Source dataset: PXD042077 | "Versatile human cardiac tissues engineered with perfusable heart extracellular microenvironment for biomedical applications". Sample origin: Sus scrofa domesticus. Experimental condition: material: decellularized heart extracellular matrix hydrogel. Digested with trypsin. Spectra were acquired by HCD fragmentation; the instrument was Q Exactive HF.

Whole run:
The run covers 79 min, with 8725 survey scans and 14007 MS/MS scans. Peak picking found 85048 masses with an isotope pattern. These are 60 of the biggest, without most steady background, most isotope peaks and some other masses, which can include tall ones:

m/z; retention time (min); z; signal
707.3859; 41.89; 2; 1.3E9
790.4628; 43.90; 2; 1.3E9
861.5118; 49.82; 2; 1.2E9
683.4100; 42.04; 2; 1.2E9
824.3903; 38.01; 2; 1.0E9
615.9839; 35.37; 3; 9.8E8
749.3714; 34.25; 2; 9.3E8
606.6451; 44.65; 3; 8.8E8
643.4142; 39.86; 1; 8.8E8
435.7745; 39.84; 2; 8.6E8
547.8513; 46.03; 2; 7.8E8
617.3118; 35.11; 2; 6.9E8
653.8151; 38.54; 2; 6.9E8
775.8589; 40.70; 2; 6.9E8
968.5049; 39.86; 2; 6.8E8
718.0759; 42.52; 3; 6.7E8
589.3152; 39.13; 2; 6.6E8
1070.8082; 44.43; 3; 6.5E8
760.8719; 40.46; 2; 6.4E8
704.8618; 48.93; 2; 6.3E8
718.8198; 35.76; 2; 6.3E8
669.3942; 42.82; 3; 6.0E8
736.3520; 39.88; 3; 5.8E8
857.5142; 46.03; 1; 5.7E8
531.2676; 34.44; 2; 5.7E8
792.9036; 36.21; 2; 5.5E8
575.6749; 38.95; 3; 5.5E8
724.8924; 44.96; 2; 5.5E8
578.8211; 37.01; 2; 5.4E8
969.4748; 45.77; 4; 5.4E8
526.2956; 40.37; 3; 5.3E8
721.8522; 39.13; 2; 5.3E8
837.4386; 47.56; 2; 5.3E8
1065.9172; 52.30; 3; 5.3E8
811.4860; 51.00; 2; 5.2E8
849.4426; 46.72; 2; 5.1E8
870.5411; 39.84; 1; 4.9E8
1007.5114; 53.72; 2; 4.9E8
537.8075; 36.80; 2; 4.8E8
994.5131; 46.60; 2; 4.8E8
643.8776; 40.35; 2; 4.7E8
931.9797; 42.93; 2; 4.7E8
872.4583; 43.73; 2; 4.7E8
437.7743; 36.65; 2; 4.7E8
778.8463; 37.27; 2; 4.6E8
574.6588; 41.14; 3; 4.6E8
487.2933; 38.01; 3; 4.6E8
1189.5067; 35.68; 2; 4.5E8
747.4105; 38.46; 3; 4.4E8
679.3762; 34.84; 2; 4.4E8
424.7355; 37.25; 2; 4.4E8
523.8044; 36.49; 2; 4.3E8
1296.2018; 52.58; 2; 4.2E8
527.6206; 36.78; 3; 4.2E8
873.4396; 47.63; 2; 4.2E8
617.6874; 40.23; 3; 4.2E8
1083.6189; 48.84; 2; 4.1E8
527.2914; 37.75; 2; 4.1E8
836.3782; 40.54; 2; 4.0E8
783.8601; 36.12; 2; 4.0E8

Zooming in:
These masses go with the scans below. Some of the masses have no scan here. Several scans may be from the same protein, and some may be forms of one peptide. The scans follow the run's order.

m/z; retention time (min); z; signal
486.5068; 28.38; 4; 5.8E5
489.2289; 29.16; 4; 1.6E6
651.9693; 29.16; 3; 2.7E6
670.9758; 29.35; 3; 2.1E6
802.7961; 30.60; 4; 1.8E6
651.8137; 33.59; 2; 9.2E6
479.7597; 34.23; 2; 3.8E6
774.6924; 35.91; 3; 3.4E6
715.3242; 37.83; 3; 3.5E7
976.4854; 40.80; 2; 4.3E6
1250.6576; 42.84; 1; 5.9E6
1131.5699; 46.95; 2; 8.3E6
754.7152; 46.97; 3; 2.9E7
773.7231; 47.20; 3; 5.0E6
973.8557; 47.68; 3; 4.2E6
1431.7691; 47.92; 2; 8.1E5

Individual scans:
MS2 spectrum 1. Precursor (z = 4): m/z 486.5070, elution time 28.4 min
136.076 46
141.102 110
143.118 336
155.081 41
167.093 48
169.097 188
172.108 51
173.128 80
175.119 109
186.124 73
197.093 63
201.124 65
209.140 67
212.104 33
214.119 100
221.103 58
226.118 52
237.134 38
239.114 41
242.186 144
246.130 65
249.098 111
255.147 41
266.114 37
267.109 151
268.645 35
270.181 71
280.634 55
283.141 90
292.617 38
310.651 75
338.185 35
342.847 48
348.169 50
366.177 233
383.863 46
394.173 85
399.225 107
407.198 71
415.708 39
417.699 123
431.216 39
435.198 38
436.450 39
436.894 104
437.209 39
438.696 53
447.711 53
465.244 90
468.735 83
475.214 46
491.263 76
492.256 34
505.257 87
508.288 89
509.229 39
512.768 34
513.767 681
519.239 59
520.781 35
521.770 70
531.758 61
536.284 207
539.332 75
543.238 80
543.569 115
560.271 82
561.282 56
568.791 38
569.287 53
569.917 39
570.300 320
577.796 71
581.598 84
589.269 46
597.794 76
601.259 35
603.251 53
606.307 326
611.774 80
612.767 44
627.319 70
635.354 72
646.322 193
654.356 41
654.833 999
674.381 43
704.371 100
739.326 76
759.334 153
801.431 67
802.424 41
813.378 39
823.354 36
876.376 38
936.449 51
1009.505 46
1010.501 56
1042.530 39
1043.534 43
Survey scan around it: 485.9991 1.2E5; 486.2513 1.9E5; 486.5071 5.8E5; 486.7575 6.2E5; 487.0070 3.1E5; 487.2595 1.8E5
Best match: [Carbamidomethyl]-LVEHVPGQPVRNPQC[Carbamidomethyl]R, probability 0.70
Peak labels: 175.119: y1 | 280.634: y4^2 | 415.708: y6^2 | 465.244: y7^2 | 513.767: y8^2 | 342.847: y8^3 | 577.796: y9^2 | 606.307: y10^2 | 654.833: y11^2 | 436.894: y11^3 | 704.371: y12^2 | 270.181: b2 | 399.225: b3 | 536.284: b4 | 268.645: b4^2 | 635.354: b5 | 543.238: y4-17 | 813.378: y6-17 | 407.198: y6-17^2 | 1009.505: y8-17 | 505.257: y8-17^2 | 569.287: y9-17^2 | 597.794: y10-17^2 | 646.322: y11-17^2 | 143.118: a1 | 242.186: a2 | 508.288: a4 | 155.081: int(PG) | 209.140: int(HV-28) | 212.104: int(NP) | 226.118: int(QP) | 237.134: int(HV) | 239.114: int(EH-28) | 249.098: int(EH-18) | 267.109: int(EH) | 283.141: int(PGQ) | 348.169: int(VEH-18) | 366.177: int(VEH) | 1010.501: y8-17 13C

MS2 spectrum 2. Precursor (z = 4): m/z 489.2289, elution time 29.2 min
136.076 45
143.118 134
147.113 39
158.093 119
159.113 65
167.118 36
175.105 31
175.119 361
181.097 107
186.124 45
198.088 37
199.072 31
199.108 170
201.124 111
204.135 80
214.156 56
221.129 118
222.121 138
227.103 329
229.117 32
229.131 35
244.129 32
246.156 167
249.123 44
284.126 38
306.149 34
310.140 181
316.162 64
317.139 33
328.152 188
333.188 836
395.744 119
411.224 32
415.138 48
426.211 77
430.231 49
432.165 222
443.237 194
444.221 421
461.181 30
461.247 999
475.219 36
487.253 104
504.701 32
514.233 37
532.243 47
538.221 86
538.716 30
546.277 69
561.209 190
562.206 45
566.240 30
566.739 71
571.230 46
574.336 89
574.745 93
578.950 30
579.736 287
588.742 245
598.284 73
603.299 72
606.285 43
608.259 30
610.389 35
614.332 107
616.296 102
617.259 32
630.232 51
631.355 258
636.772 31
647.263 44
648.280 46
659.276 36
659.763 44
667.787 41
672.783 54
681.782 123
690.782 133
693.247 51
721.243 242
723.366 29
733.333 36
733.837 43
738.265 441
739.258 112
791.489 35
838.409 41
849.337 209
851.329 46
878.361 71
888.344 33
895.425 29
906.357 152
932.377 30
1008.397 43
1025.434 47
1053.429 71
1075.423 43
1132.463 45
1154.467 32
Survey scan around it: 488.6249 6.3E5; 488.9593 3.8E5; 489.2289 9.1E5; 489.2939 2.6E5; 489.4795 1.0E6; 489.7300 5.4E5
Best match: RC[Carbamidomethyl]DEC[Carbamidomethyl]KPETFGLQSAR, probability 0.99
Peak labels: 175.119: y1 | 246.156: y2 | 333.188: y3 | 461.247: y4 | 574.336: y5 | 631.355: y6 | 317.139: b2 | 432.165: b3 | 561.209: b4 | 721.243: b5 | 849.337: b6 | 1075.423: b8 | 538.221: b8^2 | 588.742: b9^2 | 690.782: b11^2 | 158.093: y1-17 | 229.131: y2-17 | 316.162: y3-17 | 443.237: y4-18 | 444.221: y4-17 | 222.121: y4-18^2 | 614.332: y6-17 | 415.138: b3-17 | 579.736: b9-18^2 | 681.782: b11-18^2 | 693.247: a5 | 199.108: int(PE-28) | 221.129: int(TF-28) | 227.103: int(PE) | 249.123: int(TF) | 310.140: int(PET-18) | 328.152: int(PET) | 475.219: int(PETF) | 532.243: int(PETFG)

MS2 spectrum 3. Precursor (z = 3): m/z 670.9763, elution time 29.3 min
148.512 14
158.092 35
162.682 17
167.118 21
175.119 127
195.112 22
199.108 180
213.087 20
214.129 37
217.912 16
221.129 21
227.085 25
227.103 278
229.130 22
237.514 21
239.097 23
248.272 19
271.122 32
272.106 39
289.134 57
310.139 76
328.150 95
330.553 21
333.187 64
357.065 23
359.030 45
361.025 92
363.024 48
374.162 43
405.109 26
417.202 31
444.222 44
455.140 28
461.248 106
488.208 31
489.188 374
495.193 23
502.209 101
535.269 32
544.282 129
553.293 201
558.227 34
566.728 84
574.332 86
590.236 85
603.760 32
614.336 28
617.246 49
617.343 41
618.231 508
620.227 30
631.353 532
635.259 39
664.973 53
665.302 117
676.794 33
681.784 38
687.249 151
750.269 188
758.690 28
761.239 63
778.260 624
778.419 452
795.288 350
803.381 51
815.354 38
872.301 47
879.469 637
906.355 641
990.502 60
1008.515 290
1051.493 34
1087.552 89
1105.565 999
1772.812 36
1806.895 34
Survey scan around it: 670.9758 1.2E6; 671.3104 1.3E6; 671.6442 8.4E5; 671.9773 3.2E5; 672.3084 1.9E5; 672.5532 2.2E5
Compared with scan 2, this peptide measures about 57.02 Da heavier. Recurring here: scan 2's y1, y3, y4, y5 and y6. Moved by the same mass: scan 2's b2 to 374.162, b3 to 489.188, b4 to 618.231, b5 to 778.260, b6 to 906.355.
Best match: [Carbamidomethyl]-RC[Carbamidomethyl]DEC[Carbamidomethyl]KPETFGLQSAR, probability 0.90
Peak labels: 175.119: y1 | 333.187: y3 | 461.248: y4 | 574.332: y5 | 631.353: y6 | 778.419: y7 | 879.469: y8 | 1008.515: y9 | 1105.565: y10 | 553.293: y10^2 | 617.343: y11^2 | 214.129: b1 | 374.162: b2 | 489.188: b3 | 618.231: b4 | 778.260: b5 | 906.355: b6 | 502.209: b7^2 | 566.728: b8^2 | 617.246: b9^2 | 158.092: y1-17 | 229.130: y2-17 | 444.222: y4-17 | 614.336: y6-17 | 990.502: y9-18 | 1087.552: y10-18 | 544.282: y10-18^2 | 761.239: b5-17 | 681.784: b10-18^2 | 590.236: a4 | 750.269: a5 | 664.973: precursor-18^3 | 665.302: precursor-17^3 | 199.108: int(PE-28) | 227.103: int(PE) | 289.134: int(C[Carbamidomethyl]K) | 310.139: int(PET-18) | 328.150: int(PET) | 405.109: int(C[Carbamidomethyl]DE)

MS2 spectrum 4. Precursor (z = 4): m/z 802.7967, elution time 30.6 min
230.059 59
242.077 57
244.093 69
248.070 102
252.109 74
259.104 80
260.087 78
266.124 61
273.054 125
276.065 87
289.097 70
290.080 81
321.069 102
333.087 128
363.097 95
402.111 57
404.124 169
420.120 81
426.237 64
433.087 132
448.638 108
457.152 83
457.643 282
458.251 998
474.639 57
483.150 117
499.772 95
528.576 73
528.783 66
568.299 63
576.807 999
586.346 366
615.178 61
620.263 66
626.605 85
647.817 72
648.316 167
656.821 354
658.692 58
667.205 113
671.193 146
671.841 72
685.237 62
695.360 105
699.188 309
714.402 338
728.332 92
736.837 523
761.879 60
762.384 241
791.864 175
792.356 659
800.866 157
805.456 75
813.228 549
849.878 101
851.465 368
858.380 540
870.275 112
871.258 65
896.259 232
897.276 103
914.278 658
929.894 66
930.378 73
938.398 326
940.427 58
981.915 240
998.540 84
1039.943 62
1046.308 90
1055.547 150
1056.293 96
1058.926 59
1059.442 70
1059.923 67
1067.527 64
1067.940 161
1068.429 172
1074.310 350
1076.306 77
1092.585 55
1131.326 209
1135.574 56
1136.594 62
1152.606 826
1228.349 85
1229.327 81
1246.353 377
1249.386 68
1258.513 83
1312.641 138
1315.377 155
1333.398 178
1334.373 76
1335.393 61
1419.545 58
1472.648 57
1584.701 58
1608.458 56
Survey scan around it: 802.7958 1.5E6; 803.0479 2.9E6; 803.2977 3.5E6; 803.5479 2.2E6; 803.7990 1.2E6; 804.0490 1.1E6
Best match: C[Pyro-carbamidomethyl]EC[Carbamidomethyl]EHNTC[Carbamidomethyl]GDSC[Carbamidomethyl]DQC[Carbamidomethyl]C[Carbamidomethyl]PGFHQKPWR, probability 0.75
Peak labels: 458.251: y3 | 586.346: y4 | 714.402: y5 | 851.465: y6 | 426.237: y6^2 | 998.540: y7 | 499.772: y7^2 | 1055.547: y8 | 1152.606: y9 | 576.807: y9^2 | 1312.641: y10 | 656.821: y10^2 | 736.837: y11^2 | 800.866: y12^2 | 858.380: y13^2 | 938.398: y14^2 | 981.915: y15^2 | 1067.940: y17^2 | 273.054: b2 | 433.087: b3 | 699.188: b5 | 813.228: b6 | 914.278: b7 | 457.643: b7^2 | 1074.310: b8 | 1131.326: b9 | 1246.353: b10 | 1333.398: b11 | 667.205: b11^2 | 1608.458: b13 | 1135.574: y9-17 | 568.299: y9-17^2 | 648.316: y10-17^2 | 728.332: y11-17^2 | 792.356: y12-17^2 | 849.878: y13-17^2 | 929.894: y14-17^2 | 1058.926: y17-18^2 | 896.259: b7-18 | 448.638: b7-18^2 | 1056.293: b8-18 | 1228.349: b10-18 | 1229.327: b10-17 | 615.178: b10-17^2 | 1315.377: b11-18 | 658.692: b11-17^2 | 671.193: a5 | 1046.308: a8 | 230.059: int(SC[Carbamidomethyl]-18) | 242.077: int(GDS-18) | 244.093: int(DQ) | 248.070: int(SC[Carbamidomethyl]) | 252.109: int(HN) | 260.087: int(GDS) | 266.124: int(HQ) | 276.065: int(C[Carbamidomethyl]D) | 289.097: int(QC[Carbamidomethyl]) | 290.080: int(EC[Carbamidomethyl]) | 321.069: int(C[Carbamidomethyl]C[Carbamidomethyl]) | 333.087: int(C[Carbamidomethyl]GD) | 363.097: int(DSC[Carbamidomethyl]) | 404.124: int(C[Carbamidomethyl]DQ) | 420.120: int(C[Carbamidomethyl]GDS) | 695.360: int(PGFHQK)

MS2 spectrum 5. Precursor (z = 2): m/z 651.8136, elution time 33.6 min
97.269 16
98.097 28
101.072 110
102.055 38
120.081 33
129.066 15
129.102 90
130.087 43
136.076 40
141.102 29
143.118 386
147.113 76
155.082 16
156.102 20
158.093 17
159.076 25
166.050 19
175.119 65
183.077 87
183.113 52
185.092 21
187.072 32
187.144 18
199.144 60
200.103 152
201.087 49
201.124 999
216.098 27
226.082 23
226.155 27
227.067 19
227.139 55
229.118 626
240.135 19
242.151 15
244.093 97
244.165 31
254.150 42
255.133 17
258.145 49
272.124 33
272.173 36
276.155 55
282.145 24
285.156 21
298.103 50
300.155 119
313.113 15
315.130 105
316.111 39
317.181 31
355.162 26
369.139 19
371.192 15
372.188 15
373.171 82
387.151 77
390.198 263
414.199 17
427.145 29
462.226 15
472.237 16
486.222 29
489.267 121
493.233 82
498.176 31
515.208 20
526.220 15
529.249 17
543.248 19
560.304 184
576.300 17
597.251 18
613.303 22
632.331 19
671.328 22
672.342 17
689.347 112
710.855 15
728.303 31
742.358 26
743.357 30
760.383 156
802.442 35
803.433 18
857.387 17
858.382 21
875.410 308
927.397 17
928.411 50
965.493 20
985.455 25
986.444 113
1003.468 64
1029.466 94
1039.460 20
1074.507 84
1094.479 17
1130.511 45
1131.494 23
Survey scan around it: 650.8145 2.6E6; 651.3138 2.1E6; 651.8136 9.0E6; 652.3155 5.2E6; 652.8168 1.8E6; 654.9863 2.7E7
Best match: DLAQDAEAVNEK, probability 0.99
Peak labels: 147.113: y1 | 276.155: y2 | 390.198: y3 | 489.267: y4 | 560.304: y5 | 689.347: y6 | 760.383: y7 | 875.410: y8 | 1003.468: y9 | 1074.507: y10 | 229.118: b2 | 300.155: b3 | 129.102: y1-18 | 130.087: y1-17 | 258.145: y2-18 | 372.188: y3-18 | 373.171: y3-17 | 472.237: y4-17 | 743.357: y7-17 | 858.382: y8-17 | 985.455: y9-18 | 986.444: y9-17 | 493.233: y9-18^2 | 529.249: y10-17^2 | 282.145: b3-18 | 526.220: b5-17 | 597.251: b6-17 | 201.124: a2 | 159.076: int(DA-28) | 183.077: int(AE-18) | 187.072: int(DA) | 200.103: int(AQ) | 201.087: int(AE) | 216.098: int(QD-28) | 244.093: int(QD) | 272.124: int(AEA) | 285.156: int(AVN) | 315.130: int(AQD) | 371.192: int(AEAV) | 387.151: int(DAEA) | 414.199: int(EAVN) | 101.072: imm. Q | 102.055: imm. E

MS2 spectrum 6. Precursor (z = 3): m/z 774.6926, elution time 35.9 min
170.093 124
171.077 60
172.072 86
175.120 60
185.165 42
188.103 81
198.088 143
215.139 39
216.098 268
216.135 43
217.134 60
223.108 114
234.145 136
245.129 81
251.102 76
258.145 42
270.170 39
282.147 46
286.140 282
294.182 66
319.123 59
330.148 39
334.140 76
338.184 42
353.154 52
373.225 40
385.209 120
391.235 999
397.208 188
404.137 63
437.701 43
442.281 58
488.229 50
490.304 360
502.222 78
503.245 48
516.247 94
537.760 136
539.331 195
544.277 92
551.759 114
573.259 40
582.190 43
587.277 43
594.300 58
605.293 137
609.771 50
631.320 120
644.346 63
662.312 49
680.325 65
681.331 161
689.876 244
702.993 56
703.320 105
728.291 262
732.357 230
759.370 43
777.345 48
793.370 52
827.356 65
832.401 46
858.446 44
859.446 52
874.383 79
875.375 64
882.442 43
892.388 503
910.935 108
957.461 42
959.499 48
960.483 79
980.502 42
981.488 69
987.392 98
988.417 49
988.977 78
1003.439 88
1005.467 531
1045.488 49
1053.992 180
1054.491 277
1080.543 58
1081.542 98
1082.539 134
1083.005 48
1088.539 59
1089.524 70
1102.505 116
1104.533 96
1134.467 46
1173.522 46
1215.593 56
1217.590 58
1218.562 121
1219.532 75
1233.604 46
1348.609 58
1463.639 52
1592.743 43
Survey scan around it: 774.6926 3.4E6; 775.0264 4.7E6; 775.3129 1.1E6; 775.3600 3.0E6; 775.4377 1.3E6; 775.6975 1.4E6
Best match: [Carbamidomethyl]-TGPPSYAKDDEVIC[Carbamidomethyl]TSFYSK, probability 0.70
Peak labels: 234.145: y2 | 397.208: y3 | 544.277: y4 | 732.357: y6 | 892.388: y7 | 1005.467: y8 | 503.245: y8^2 | 1104.533: y9 | 1348.609: y11 | 1463.639: y12 | 1053.992: y18^2 | 702.993: y18^3 | 216.098: b2 | 609.771: b11^2 | 216.135: y2-18 | 874.383: y7-18 | 1045.488: y18-17^2 | 198.088: b2-18 | 188.103: a2 | 282.147: int(PPS) | 516.247: int(PPSYA) | 644.346: int(PPSYAK) | 662.312: int(PSYAKD) | 1054.491: y18^2 13C

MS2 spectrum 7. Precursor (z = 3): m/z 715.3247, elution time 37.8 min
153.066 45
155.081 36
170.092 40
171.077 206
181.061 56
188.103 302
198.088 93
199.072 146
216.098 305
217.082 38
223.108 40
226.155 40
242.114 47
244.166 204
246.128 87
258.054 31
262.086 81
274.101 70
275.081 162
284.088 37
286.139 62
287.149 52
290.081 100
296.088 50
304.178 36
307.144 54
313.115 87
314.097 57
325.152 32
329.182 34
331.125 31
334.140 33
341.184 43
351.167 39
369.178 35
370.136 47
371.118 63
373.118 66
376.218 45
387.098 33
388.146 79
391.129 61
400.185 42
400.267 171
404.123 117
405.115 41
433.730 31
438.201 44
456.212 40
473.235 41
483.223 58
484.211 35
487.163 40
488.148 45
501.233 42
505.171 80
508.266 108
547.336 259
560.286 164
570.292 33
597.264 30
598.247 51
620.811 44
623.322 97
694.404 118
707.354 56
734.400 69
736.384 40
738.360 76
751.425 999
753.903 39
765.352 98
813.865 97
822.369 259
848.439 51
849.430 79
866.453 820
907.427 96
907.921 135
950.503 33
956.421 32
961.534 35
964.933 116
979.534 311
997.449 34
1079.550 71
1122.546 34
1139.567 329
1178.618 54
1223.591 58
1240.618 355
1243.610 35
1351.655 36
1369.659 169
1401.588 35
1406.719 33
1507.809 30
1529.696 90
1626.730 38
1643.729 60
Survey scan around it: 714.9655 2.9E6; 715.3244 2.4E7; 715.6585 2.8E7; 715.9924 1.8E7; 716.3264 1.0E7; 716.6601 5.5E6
Best match: NTDGINC[Carbamidomethyl]ETC[Carbamidomethyl]IDGFFRPK, probability 0.99
Peak labels: 244.166: y2 | 400.267: y3 | 547.336: y4 | 694.404: y5 | 751.425: y6 | 376.218: y6^2 | 866.453: y7 | 433.730: y7^2 | 979.534: y8 | 1139.567: y9 | 570.292: y9^2 | 1240.618: y10 | 620.811: y10^2 | 1369.659: y11 | 1529.696: y12 | 765.352: y12^2 | 1643.729: y13 | 822.369: y13^2 | 907.427: y15^2 | 964.933: y16^2 | 216.098: b2 | 331.125: b3 | 388.146: b4 | 501.233: b5 | 226.155: y2-18 | 734.400: y6-17 | 848.439: y7-18 | 849.430: y7-17 | 961.534: y8-18 | 1122.546: y9-17 | 1223.591: y10-17 | 1351.655: y11-18 | 956.421: y16-17^2 | 198.088: b2-18 | 199.072: b2-17 | 313.115: b3-18 | 314.097: b3-17 | 370.136: b4-18 | 371.118: b4-17 | 483.223: b5-18 | 597.264: b6-18 | 598.247: b6-17 | 188.103: a2 | 473.235: a5 | 217.082: int(TD) | 262.086: int(TC[Carbamidomethyl]) | 275.081: int(NC[Carbamidomethyl]) | 286.139: int(DGI) | 290.081: int(C[Carbamidomethyl]E) | 304.178: int(FR) | 373.118: int(C[Carbamidomethyl]ET-18) | 391.129: int(C[Carbamidomethyl]ET) | 400.185: int(DGIN) | 404.123: int(NC[Carbamidomethyl]E) | 505.171: int(NC[Carbamidomethyl]ET) | 508.266: int(GFFR) | 907.921: y15^2 13C

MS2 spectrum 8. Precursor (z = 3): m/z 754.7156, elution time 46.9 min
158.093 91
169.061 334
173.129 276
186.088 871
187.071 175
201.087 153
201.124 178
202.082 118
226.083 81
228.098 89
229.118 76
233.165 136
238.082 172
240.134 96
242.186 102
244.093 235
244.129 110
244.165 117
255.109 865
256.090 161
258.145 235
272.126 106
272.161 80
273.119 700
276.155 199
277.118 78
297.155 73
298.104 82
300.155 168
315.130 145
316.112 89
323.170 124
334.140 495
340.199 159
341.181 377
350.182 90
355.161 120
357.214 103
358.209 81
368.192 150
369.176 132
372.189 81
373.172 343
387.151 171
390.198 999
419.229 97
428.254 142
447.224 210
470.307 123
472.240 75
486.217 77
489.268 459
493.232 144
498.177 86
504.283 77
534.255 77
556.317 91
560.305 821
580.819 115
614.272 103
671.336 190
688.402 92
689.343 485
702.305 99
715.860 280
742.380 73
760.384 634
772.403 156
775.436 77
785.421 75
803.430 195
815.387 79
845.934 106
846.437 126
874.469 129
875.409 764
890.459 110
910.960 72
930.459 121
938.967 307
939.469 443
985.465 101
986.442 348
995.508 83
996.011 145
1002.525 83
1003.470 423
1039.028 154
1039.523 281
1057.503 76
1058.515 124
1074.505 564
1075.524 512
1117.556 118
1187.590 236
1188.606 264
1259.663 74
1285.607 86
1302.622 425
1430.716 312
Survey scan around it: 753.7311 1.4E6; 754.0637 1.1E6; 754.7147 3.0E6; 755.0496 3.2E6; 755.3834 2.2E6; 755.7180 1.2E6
Against scan 5, the neutral mass is about 959.51 Da heavier. Shared peaks include that scan's y3, y4, y5, y6, y7, y8, y9 and y10. Moved by the same mass: scan 5's b3 to 1259.663 (b12 here).
Best match: ANSLGEFIKDLAQDAEAVNEK, probability 0.99
Peak labels: 276.155: y2 | 390.198: y3 | 489.268: y4 | 560.305: y5 | 689.343: y6 | 760.384: y7 | 875.409: y8 | 1003.470: y9 | 1074.505: y10 | 1187.590: y11 | 1302.622: y12 | 1430.716: y13 | 715.860: y13^2 | 772.403: y14^2 | 845.934: y15^2 | 938.967: y17^2 | 995.508: y18^2 | 1039.028: y19^2 | 186.088: b2 | 273.119: b3 | 1259.663: b12 | 1058.515: b20^2 | 258.145: y2-18 | 372.189: y3-18 | 373.172: y3-17 | 472.240: y4-17 | 671.336: y6-18 | 742.380: y7-18 | 985.465: y9-18 | 986.442: y9-17 | 493.232: y9-18^2 | 930.459: y17-17^2 | 169.061: b2-17 | 255.109: b3-18 | 256.090: b3-17 | 368.192: b4-18 | 369.176: b4-17 | 702.305: b7-17 | 815.387: b8-17 | 158.093: a2 | 173.129: int(SL-28) | 187.071: int(GE) | 201.087: int(AE) | 201.124: int(SL) | 202.082: int(NS) | 229.118: int(DL) | 242.186: int(IK) | 244.093: int(QD) | 244.129: int(KD) | 272.126: int(AEA) | 277.118: int(EF) | 298.104: int(DAE-18) | 300.155: int(LGE) | 315.130: int(AQD) | 316.112: int(DAE) | 334.140: int(GEF) | 357.214: int(IKD) | 387.151: int(DAEA) | 447.224: int(LGEF) | 504.283: int(FIKD) | 846.437: y15^2 13C | 939.469: y17^2 13C | 996.011: y18^2 13C | 1039.523: y19^2 13C

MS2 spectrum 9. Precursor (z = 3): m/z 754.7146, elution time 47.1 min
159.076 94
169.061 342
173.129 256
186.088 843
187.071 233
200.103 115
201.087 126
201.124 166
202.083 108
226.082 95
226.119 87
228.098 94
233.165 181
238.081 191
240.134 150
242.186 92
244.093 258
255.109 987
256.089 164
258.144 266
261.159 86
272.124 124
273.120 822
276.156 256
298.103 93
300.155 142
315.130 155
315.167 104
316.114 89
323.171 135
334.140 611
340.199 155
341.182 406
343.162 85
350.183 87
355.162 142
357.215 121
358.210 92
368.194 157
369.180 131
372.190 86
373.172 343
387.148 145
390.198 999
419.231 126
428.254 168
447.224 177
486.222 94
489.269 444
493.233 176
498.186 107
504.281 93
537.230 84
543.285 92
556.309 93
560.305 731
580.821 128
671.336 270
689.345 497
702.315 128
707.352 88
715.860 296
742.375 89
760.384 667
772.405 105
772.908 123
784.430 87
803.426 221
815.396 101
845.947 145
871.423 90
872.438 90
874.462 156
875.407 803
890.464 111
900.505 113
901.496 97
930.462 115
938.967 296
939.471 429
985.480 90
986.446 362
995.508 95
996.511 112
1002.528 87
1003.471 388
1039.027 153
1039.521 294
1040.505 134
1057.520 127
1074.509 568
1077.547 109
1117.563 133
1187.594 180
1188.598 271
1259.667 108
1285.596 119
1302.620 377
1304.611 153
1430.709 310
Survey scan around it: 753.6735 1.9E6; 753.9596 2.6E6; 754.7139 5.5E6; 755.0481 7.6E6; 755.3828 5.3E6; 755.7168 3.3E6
Same precursor as scan 8 and at about the same time. The peaks in common include that scan's y11, y12, y13, y13^2, y14^2, y17^2, y18^2 and y19^2.
Best match: ANSLGEFIKDLAQDAEAVNEK, probability 0.99
Peak labels: 276.156: y2 | 390.198: y3 | 489.269: y4 | 560.305: y5 | 689.345: y6 | 760.384: y7 | 875.407: y8 | 1003.471: y9 | 1074.509: y10 | 1187.594: y11 | 1302.620: y12 | 1430.709: y13 | 715.860: y13^2 | 772.405: y14^2 | 938.967: y17^2 | 995.508: y18^2 | 1039.027: y19^2 | 186.088: b2 | 273.120: b3 | 1259.667: b12 | 258.144: y2-18 | 372.190: y3-18 | 373.172: y3-17 | 671.336: y6-18 | 742.375: y7-18 | 986.446: y9-17 | 493.233: y9-18^2 | 1285.596: y12-17 | 707.352: y13-17^2 | 930.462: y17-17^2 | 169.061: b2-17 | 255.109: b3-18 | 368.194: b4-18 | 369.180: b4-17 | 702.315: b7-17 | 815.396: b8-17 | 985.480: b19-17^2 | 159.076: int(GE-28) | 173.129: int(SL-28) | 187.071: int(GE) | 200.103: int(AQ) | 201.087: int(AE) | 201.124: int(SL) | 202.083: int(NS) | 233.165: int(FI-28) | 242.186: int(IK) | 244.093: int(QD) | 261.159: int(FI) | 272.124: int(AEA) | 298.103: int(DAE-18) | 300.155: int(LGE) | 315.130: int(AQD) | 315.167: int(NSL) | 316.114: int(DAE) | 334.140: int(GEF) | 343.162: int(VNE) | 357.215: int(IKD) | 428.254: int(KDLA) | 447.224: int(LGEF) | 504.281: int(FIKD) | 772.908: y14^2 13C | 939.471: y17^2 13C | 1039.521: y19^2 13C

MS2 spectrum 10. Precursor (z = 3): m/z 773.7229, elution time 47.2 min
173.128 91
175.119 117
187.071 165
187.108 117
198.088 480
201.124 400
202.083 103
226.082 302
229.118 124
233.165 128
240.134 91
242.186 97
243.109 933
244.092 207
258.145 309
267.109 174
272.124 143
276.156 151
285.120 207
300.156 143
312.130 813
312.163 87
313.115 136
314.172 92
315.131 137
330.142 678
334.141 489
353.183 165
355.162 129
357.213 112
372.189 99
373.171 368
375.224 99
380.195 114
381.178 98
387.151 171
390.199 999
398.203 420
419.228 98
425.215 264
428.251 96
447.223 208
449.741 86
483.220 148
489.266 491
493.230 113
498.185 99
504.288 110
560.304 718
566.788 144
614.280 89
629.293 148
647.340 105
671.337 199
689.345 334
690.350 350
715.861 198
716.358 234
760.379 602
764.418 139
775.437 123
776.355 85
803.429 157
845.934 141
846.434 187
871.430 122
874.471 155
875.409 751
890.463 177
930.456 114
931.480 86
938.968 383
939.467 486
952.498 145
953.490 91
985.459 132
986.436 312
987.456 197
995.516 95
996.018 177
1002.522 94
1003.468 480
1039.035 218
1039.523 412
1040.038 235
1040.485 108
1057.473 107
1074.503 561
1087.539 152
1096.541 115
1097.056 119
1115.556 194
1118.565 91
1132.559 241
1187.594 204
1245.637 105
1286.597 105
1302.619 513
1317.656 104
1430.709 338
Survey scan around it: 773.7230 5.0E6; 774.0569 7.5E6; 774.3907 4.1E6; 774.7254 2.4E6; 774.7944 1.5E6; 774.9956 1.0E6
Against scan 8, the neutral mass is about 57.02 Da heavier. Shared peaks include scan 8's y11, y12, y13, y13^2, y15^2, y17^2, y18^2 and y19^2. Shifted by that mass: scan 8's b2 to 243.109, b3 to 330.142.
Best match: [Carbamidomethyl]-ANSLGEFIKDLAQDAEAVNEK, probability 0.55
Peak labels: 276.156: y2 | 390.199: y3 | 489.266: y4 | 560.304: y5 | 689.345: y6 | 760.379: y7 | 875.409: y8 | 1003.468: y9 | 1074.503: y10 | 1187.594: y11 | 1302.619: y12 | 1430.709: y13 | 715.861: y13^2 | 845.934: y15^2 | 938.968: y17^2 | 995.516: y18^2 | 1039.035: y19^2 | 243.109: b2 | 330.142: b3 | 629.293: b6 | 776.355: b7 | 1132.559: b10 | 566.788: b10^2 | 1245.637: b11 | 258.145: y2-18 | 372.189: y3-18 | 373.171: y3-17 | 671.337: y6-18 | 985.459: y9-18 | 986.436: y9-17 | 493.230: y9-18^2 | 1057.473: y10-17 | 930.456: y17-17^2 | 1087.539: y20-17^2 | 226.082: b2-17 | 312.130: b3-18 | 313.115: b3-17 | 425.215: b4-18 | 483.220: b5-17 | 871.430: b8-18 | 173.128: int(SL-28) | 187.071: int(GE) | 201.124: int(SL) | 202.083: int(NS) | 229.118: int(DL) | 242.186: int(IK) | 244.092: int(QD) | 272.124: int(AEA) | 300.156: int(LGE) | 315.131: int(AQD) | 334.141: int(GEF) | 357.213: int(IKD) | 387.151: int(DAEA) | 428.251: int(KDLA) | 447.223: int(LGEF) | 716.358: y13^2 13C | 846.434: y15^2 13C | 939.467: y17^2 13C | 996.018: y18^2 13C

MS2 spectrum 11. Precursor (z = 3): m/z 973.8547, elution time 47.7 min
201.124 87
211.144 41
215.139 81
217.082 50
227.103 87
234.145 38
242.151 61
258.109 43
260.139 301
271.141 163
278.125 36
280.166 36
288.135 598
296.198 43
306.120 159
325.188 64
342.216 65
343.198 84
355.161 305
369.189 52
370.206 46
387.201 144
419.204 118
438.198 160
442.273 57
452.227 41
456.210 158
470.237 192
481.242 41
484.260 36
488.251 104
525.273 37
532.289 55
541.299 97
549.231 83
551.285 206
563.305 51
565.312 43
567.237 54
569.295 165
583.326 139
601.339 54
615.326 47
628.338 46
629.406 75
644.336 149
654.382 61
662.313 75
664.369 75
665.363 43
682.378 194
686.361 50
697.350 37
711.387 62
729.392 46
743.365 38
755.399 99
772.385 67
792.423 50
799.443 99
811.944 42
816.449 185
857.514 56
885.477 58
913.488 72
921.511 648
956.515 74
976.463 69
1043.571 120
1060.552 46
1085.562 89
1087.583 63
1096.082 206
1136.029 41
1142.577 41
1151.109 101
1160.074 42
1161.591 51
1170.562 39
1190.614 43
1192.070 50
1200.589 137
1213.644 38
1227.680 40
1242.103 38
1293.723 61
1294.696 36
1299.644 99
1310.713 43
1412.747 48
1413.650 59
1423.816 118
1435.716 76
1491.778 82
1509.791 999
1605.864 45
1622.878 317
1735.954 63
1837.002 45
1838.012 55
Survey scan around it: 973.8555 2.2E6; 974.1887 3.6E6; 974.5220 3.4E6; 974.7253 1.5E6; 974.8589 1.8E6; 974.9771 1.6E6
Best match: TWVTLQPEQTILPLVDEALQH[Carbamidomethyl]TTTK, probability 0.70
Peak labels: 644.336: y5 | 772.385: y6 | 885.477: y7 | 956.515: y8 | 1085.562: y9 | 1200.589: y10 | 1299.644: y11 | 1412.747: y12 | 1509.791: y13 | 755.399: y13^2 | 1622.878: y14 | 811.944: y14^2 | 1735.954: y15 | 1837.002: y16 | 1096.082: y19^2 | 288.135: b2 | 387.201: b3 | 488.251: b4 | 601.339: b5 | 729.392: b6 | 1491.778: y13-18 | 1605.864: y14-17 | 1087.583: y19-17^2 | 1151.109: y20-18^2 | 369.189: b3-18 | 470.237: b4-18 | 583.326: b5-18 | 711.387: b6-18 | 260.139: a2 | 201.124: int(VT) | 211.144: int(LP) | 215.139: int(TL) | 227.103: int(PE) | 242.151: int(LQ) | 258.109: int(EQ) | 325.188: int(TLQ-18) | 343.198: int(TLQ) | 355.161: int(QPE) | 456.210: int(PEQT) | 569.295: int(PEQTI) | 682.378: int(PEQTIL) | 1838.012: y16 13C

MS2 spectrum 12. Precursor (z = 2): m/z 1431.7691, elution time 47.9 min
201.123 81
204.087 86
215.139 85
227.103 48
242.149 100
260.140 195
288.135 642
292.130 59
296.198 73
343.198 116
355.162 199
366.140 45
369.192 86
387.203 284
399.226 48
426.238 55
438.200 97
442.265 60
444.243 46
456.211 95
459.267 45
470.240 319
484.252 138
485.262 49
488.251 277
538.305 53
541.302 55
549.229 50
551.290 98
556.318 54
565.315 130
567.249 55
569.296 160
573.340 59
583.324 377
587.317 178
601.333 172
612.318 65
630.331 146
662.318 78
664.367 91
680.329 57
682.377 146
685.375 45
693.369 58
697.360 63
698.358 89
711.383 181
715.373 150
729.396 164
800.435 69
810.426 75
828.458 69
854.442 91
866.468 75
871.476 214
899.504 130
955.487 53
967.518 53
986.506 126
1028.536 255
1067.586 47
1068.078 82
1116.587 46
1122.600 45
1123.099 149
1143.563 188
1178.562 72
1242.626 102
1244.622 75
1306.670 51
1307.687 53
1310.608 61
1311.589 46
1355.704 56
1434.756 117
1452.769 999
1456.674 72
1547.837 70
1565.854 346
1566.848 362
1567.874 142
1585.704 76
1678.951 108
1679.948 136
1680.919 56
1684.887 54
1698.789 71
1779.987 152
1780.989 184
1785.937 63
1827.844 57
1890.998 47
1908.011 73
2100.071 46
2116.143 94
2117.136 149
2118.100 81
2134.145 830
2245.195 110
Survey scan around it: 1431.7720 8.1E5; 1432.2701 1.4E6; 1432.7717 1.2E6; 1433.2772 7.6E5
Best match: TWVTLQPEQTILPLVDEALQHTTTK, probability 0.99
Peak labels: 587.317: y5 | 715.373: y6 | 828.458: y7 | 899.504: y8 | 1028.536: y9 | 1143.563: y10 | 1242.626: y11 | 1355.704: y12 | 1452.769: y13 | 1565.854: y14 | 1678.951: y15 | 1779.987: y16 | 2134.145: y19 | 1067.586: y19^2 | 288.135: b2 | 387.203: b3 | 488.251: b4 | 601.333: b5 | 729.396: b6 | 955.487: b8 | 697.360: y6-18 | 1434.756: y13-18 | 1547.837: y14-18 | 1890.998: y17-17 | 2116.143: y19-18 | 2117.136: y19-17 | 2245.195: y20-17 | 1122.600: y20-18^2 | 1123.099: y20-17^2 | 369.192: b3-18 | 470.240: b4-18 | 583.324: b5-18 | 711.383: b6-18 | 260.140: a2 | 573.340: a5 | 201.123: int(VT) | 215.139: int(TL) | 227.103: int(PE) | 242.149: int(LQ) | 343.198: int(TLQ) | 355.162: int(QPE) | 442.265: int(VTLQ) | 456.211: int(PEQT) | 569.296: int(PEQTI) | 682.377: int(PEQTIL) | 1566.848: y14 13C | 1679.948: y15 13C | 1780.989: y16 13C

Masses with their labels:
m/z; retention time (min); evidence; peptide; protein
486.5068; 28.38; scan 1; [Carbamidomethyl]-LVEHVPGQPVRNPQC[Carbamidomethyl]R (uncertain); Laminin subunit alpha-2 (A0A8D1EP26), if the peptide is right
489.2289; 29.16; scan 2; RC[Carbamidomethyl]DEC[Carbamidomethyl]KPETFGLQSAR; Laminin subunit alpha-2 (A0A8D1EP26)
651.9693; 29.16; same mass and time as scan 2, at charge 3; RC[Carbamidomethyl]DEC[Carbamidomethyl]KPETFGLQSAR; Laminin subunit alpha-2 (A0A8D1EP26)
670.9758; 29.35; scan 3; [Carbamidomethyl]-RC[Carbamidomethyl]DEC[Carbamidomethyl]KPETFGLQSAR; Laminin subunit alpha-2 (A0A8D1EP26)
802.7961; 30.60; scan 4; C[Pyro-carbamidomethyl]EC[Carbamidomethyl]EHNTC[Carbamidomethyl]GDSC[Carbamidomethyl]DQC[Carbamidomethyl]C[Carbamidomethyl]PGFHQKPWR (uncertain); Laminin subunit alpha-2 (A0A8D1EP26), if the peptide is right
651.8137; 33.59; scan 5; DLAQDAEAVNEK; a variant or close relative of Laminin subunit alpha-2 (A0A8D1EP26)
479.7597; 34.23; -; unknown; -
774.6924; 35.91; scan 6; [Carbamidomethyl]-TGPPSYAKDDEVIC[Carbamidomethyl]TSFYSK (uncertain); Laminin subunit alpha-2 (A0A8D1EP26), if the peptide is right
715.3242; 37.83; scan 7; NTDGINC[Carbamidomethyl]ETC[Carbamidomethyl]IDGFFRPK; Laminin subunit alpha-2 (A0A8D1EP26)
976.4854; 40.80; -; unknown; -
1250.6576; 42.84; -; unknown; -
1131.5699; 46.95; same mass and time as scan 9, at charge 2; ANSLGEFIKDLAQDAEAVNEK; a variant or close relative of Laminin subunit alpha-2 (A0A8D1EP26)
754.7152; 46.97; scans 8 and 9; ANSLGEFIKDLAQDAEAVNEK; a variant or close relative of Laminin subunit alpha-2 (A0A8D1EP26)
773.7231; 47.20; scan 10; [Carbamidomethyl]-ANSLGEFIKDLAQDAEAVNEK (uncertain); a variant or close relative of Laminin subunit alpha-2 (A0A8D1EP26), if the peptide is right
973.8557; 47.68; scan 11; TWVTLQPEQTILPLVDEALQH[Carbamidomethyl]TTTK (uncertain); Laminin subunit alpha-2 (A0A8D1EP26), if the peptide is right
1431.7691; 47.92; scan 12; TWVTLQPEQTILPLVDEALQHTTTK; Laminin subunit alpha-2 (A0A8D1EP26)

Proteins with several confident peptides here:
- Scans 2, 3, 5, 7, 8, 9 and 12: 5 peptides of Laminin subunit alpha-2 (A0A8D1EP26) or of its close relatives. Scans 1, 4, 6, 10 and 11 may belong here too.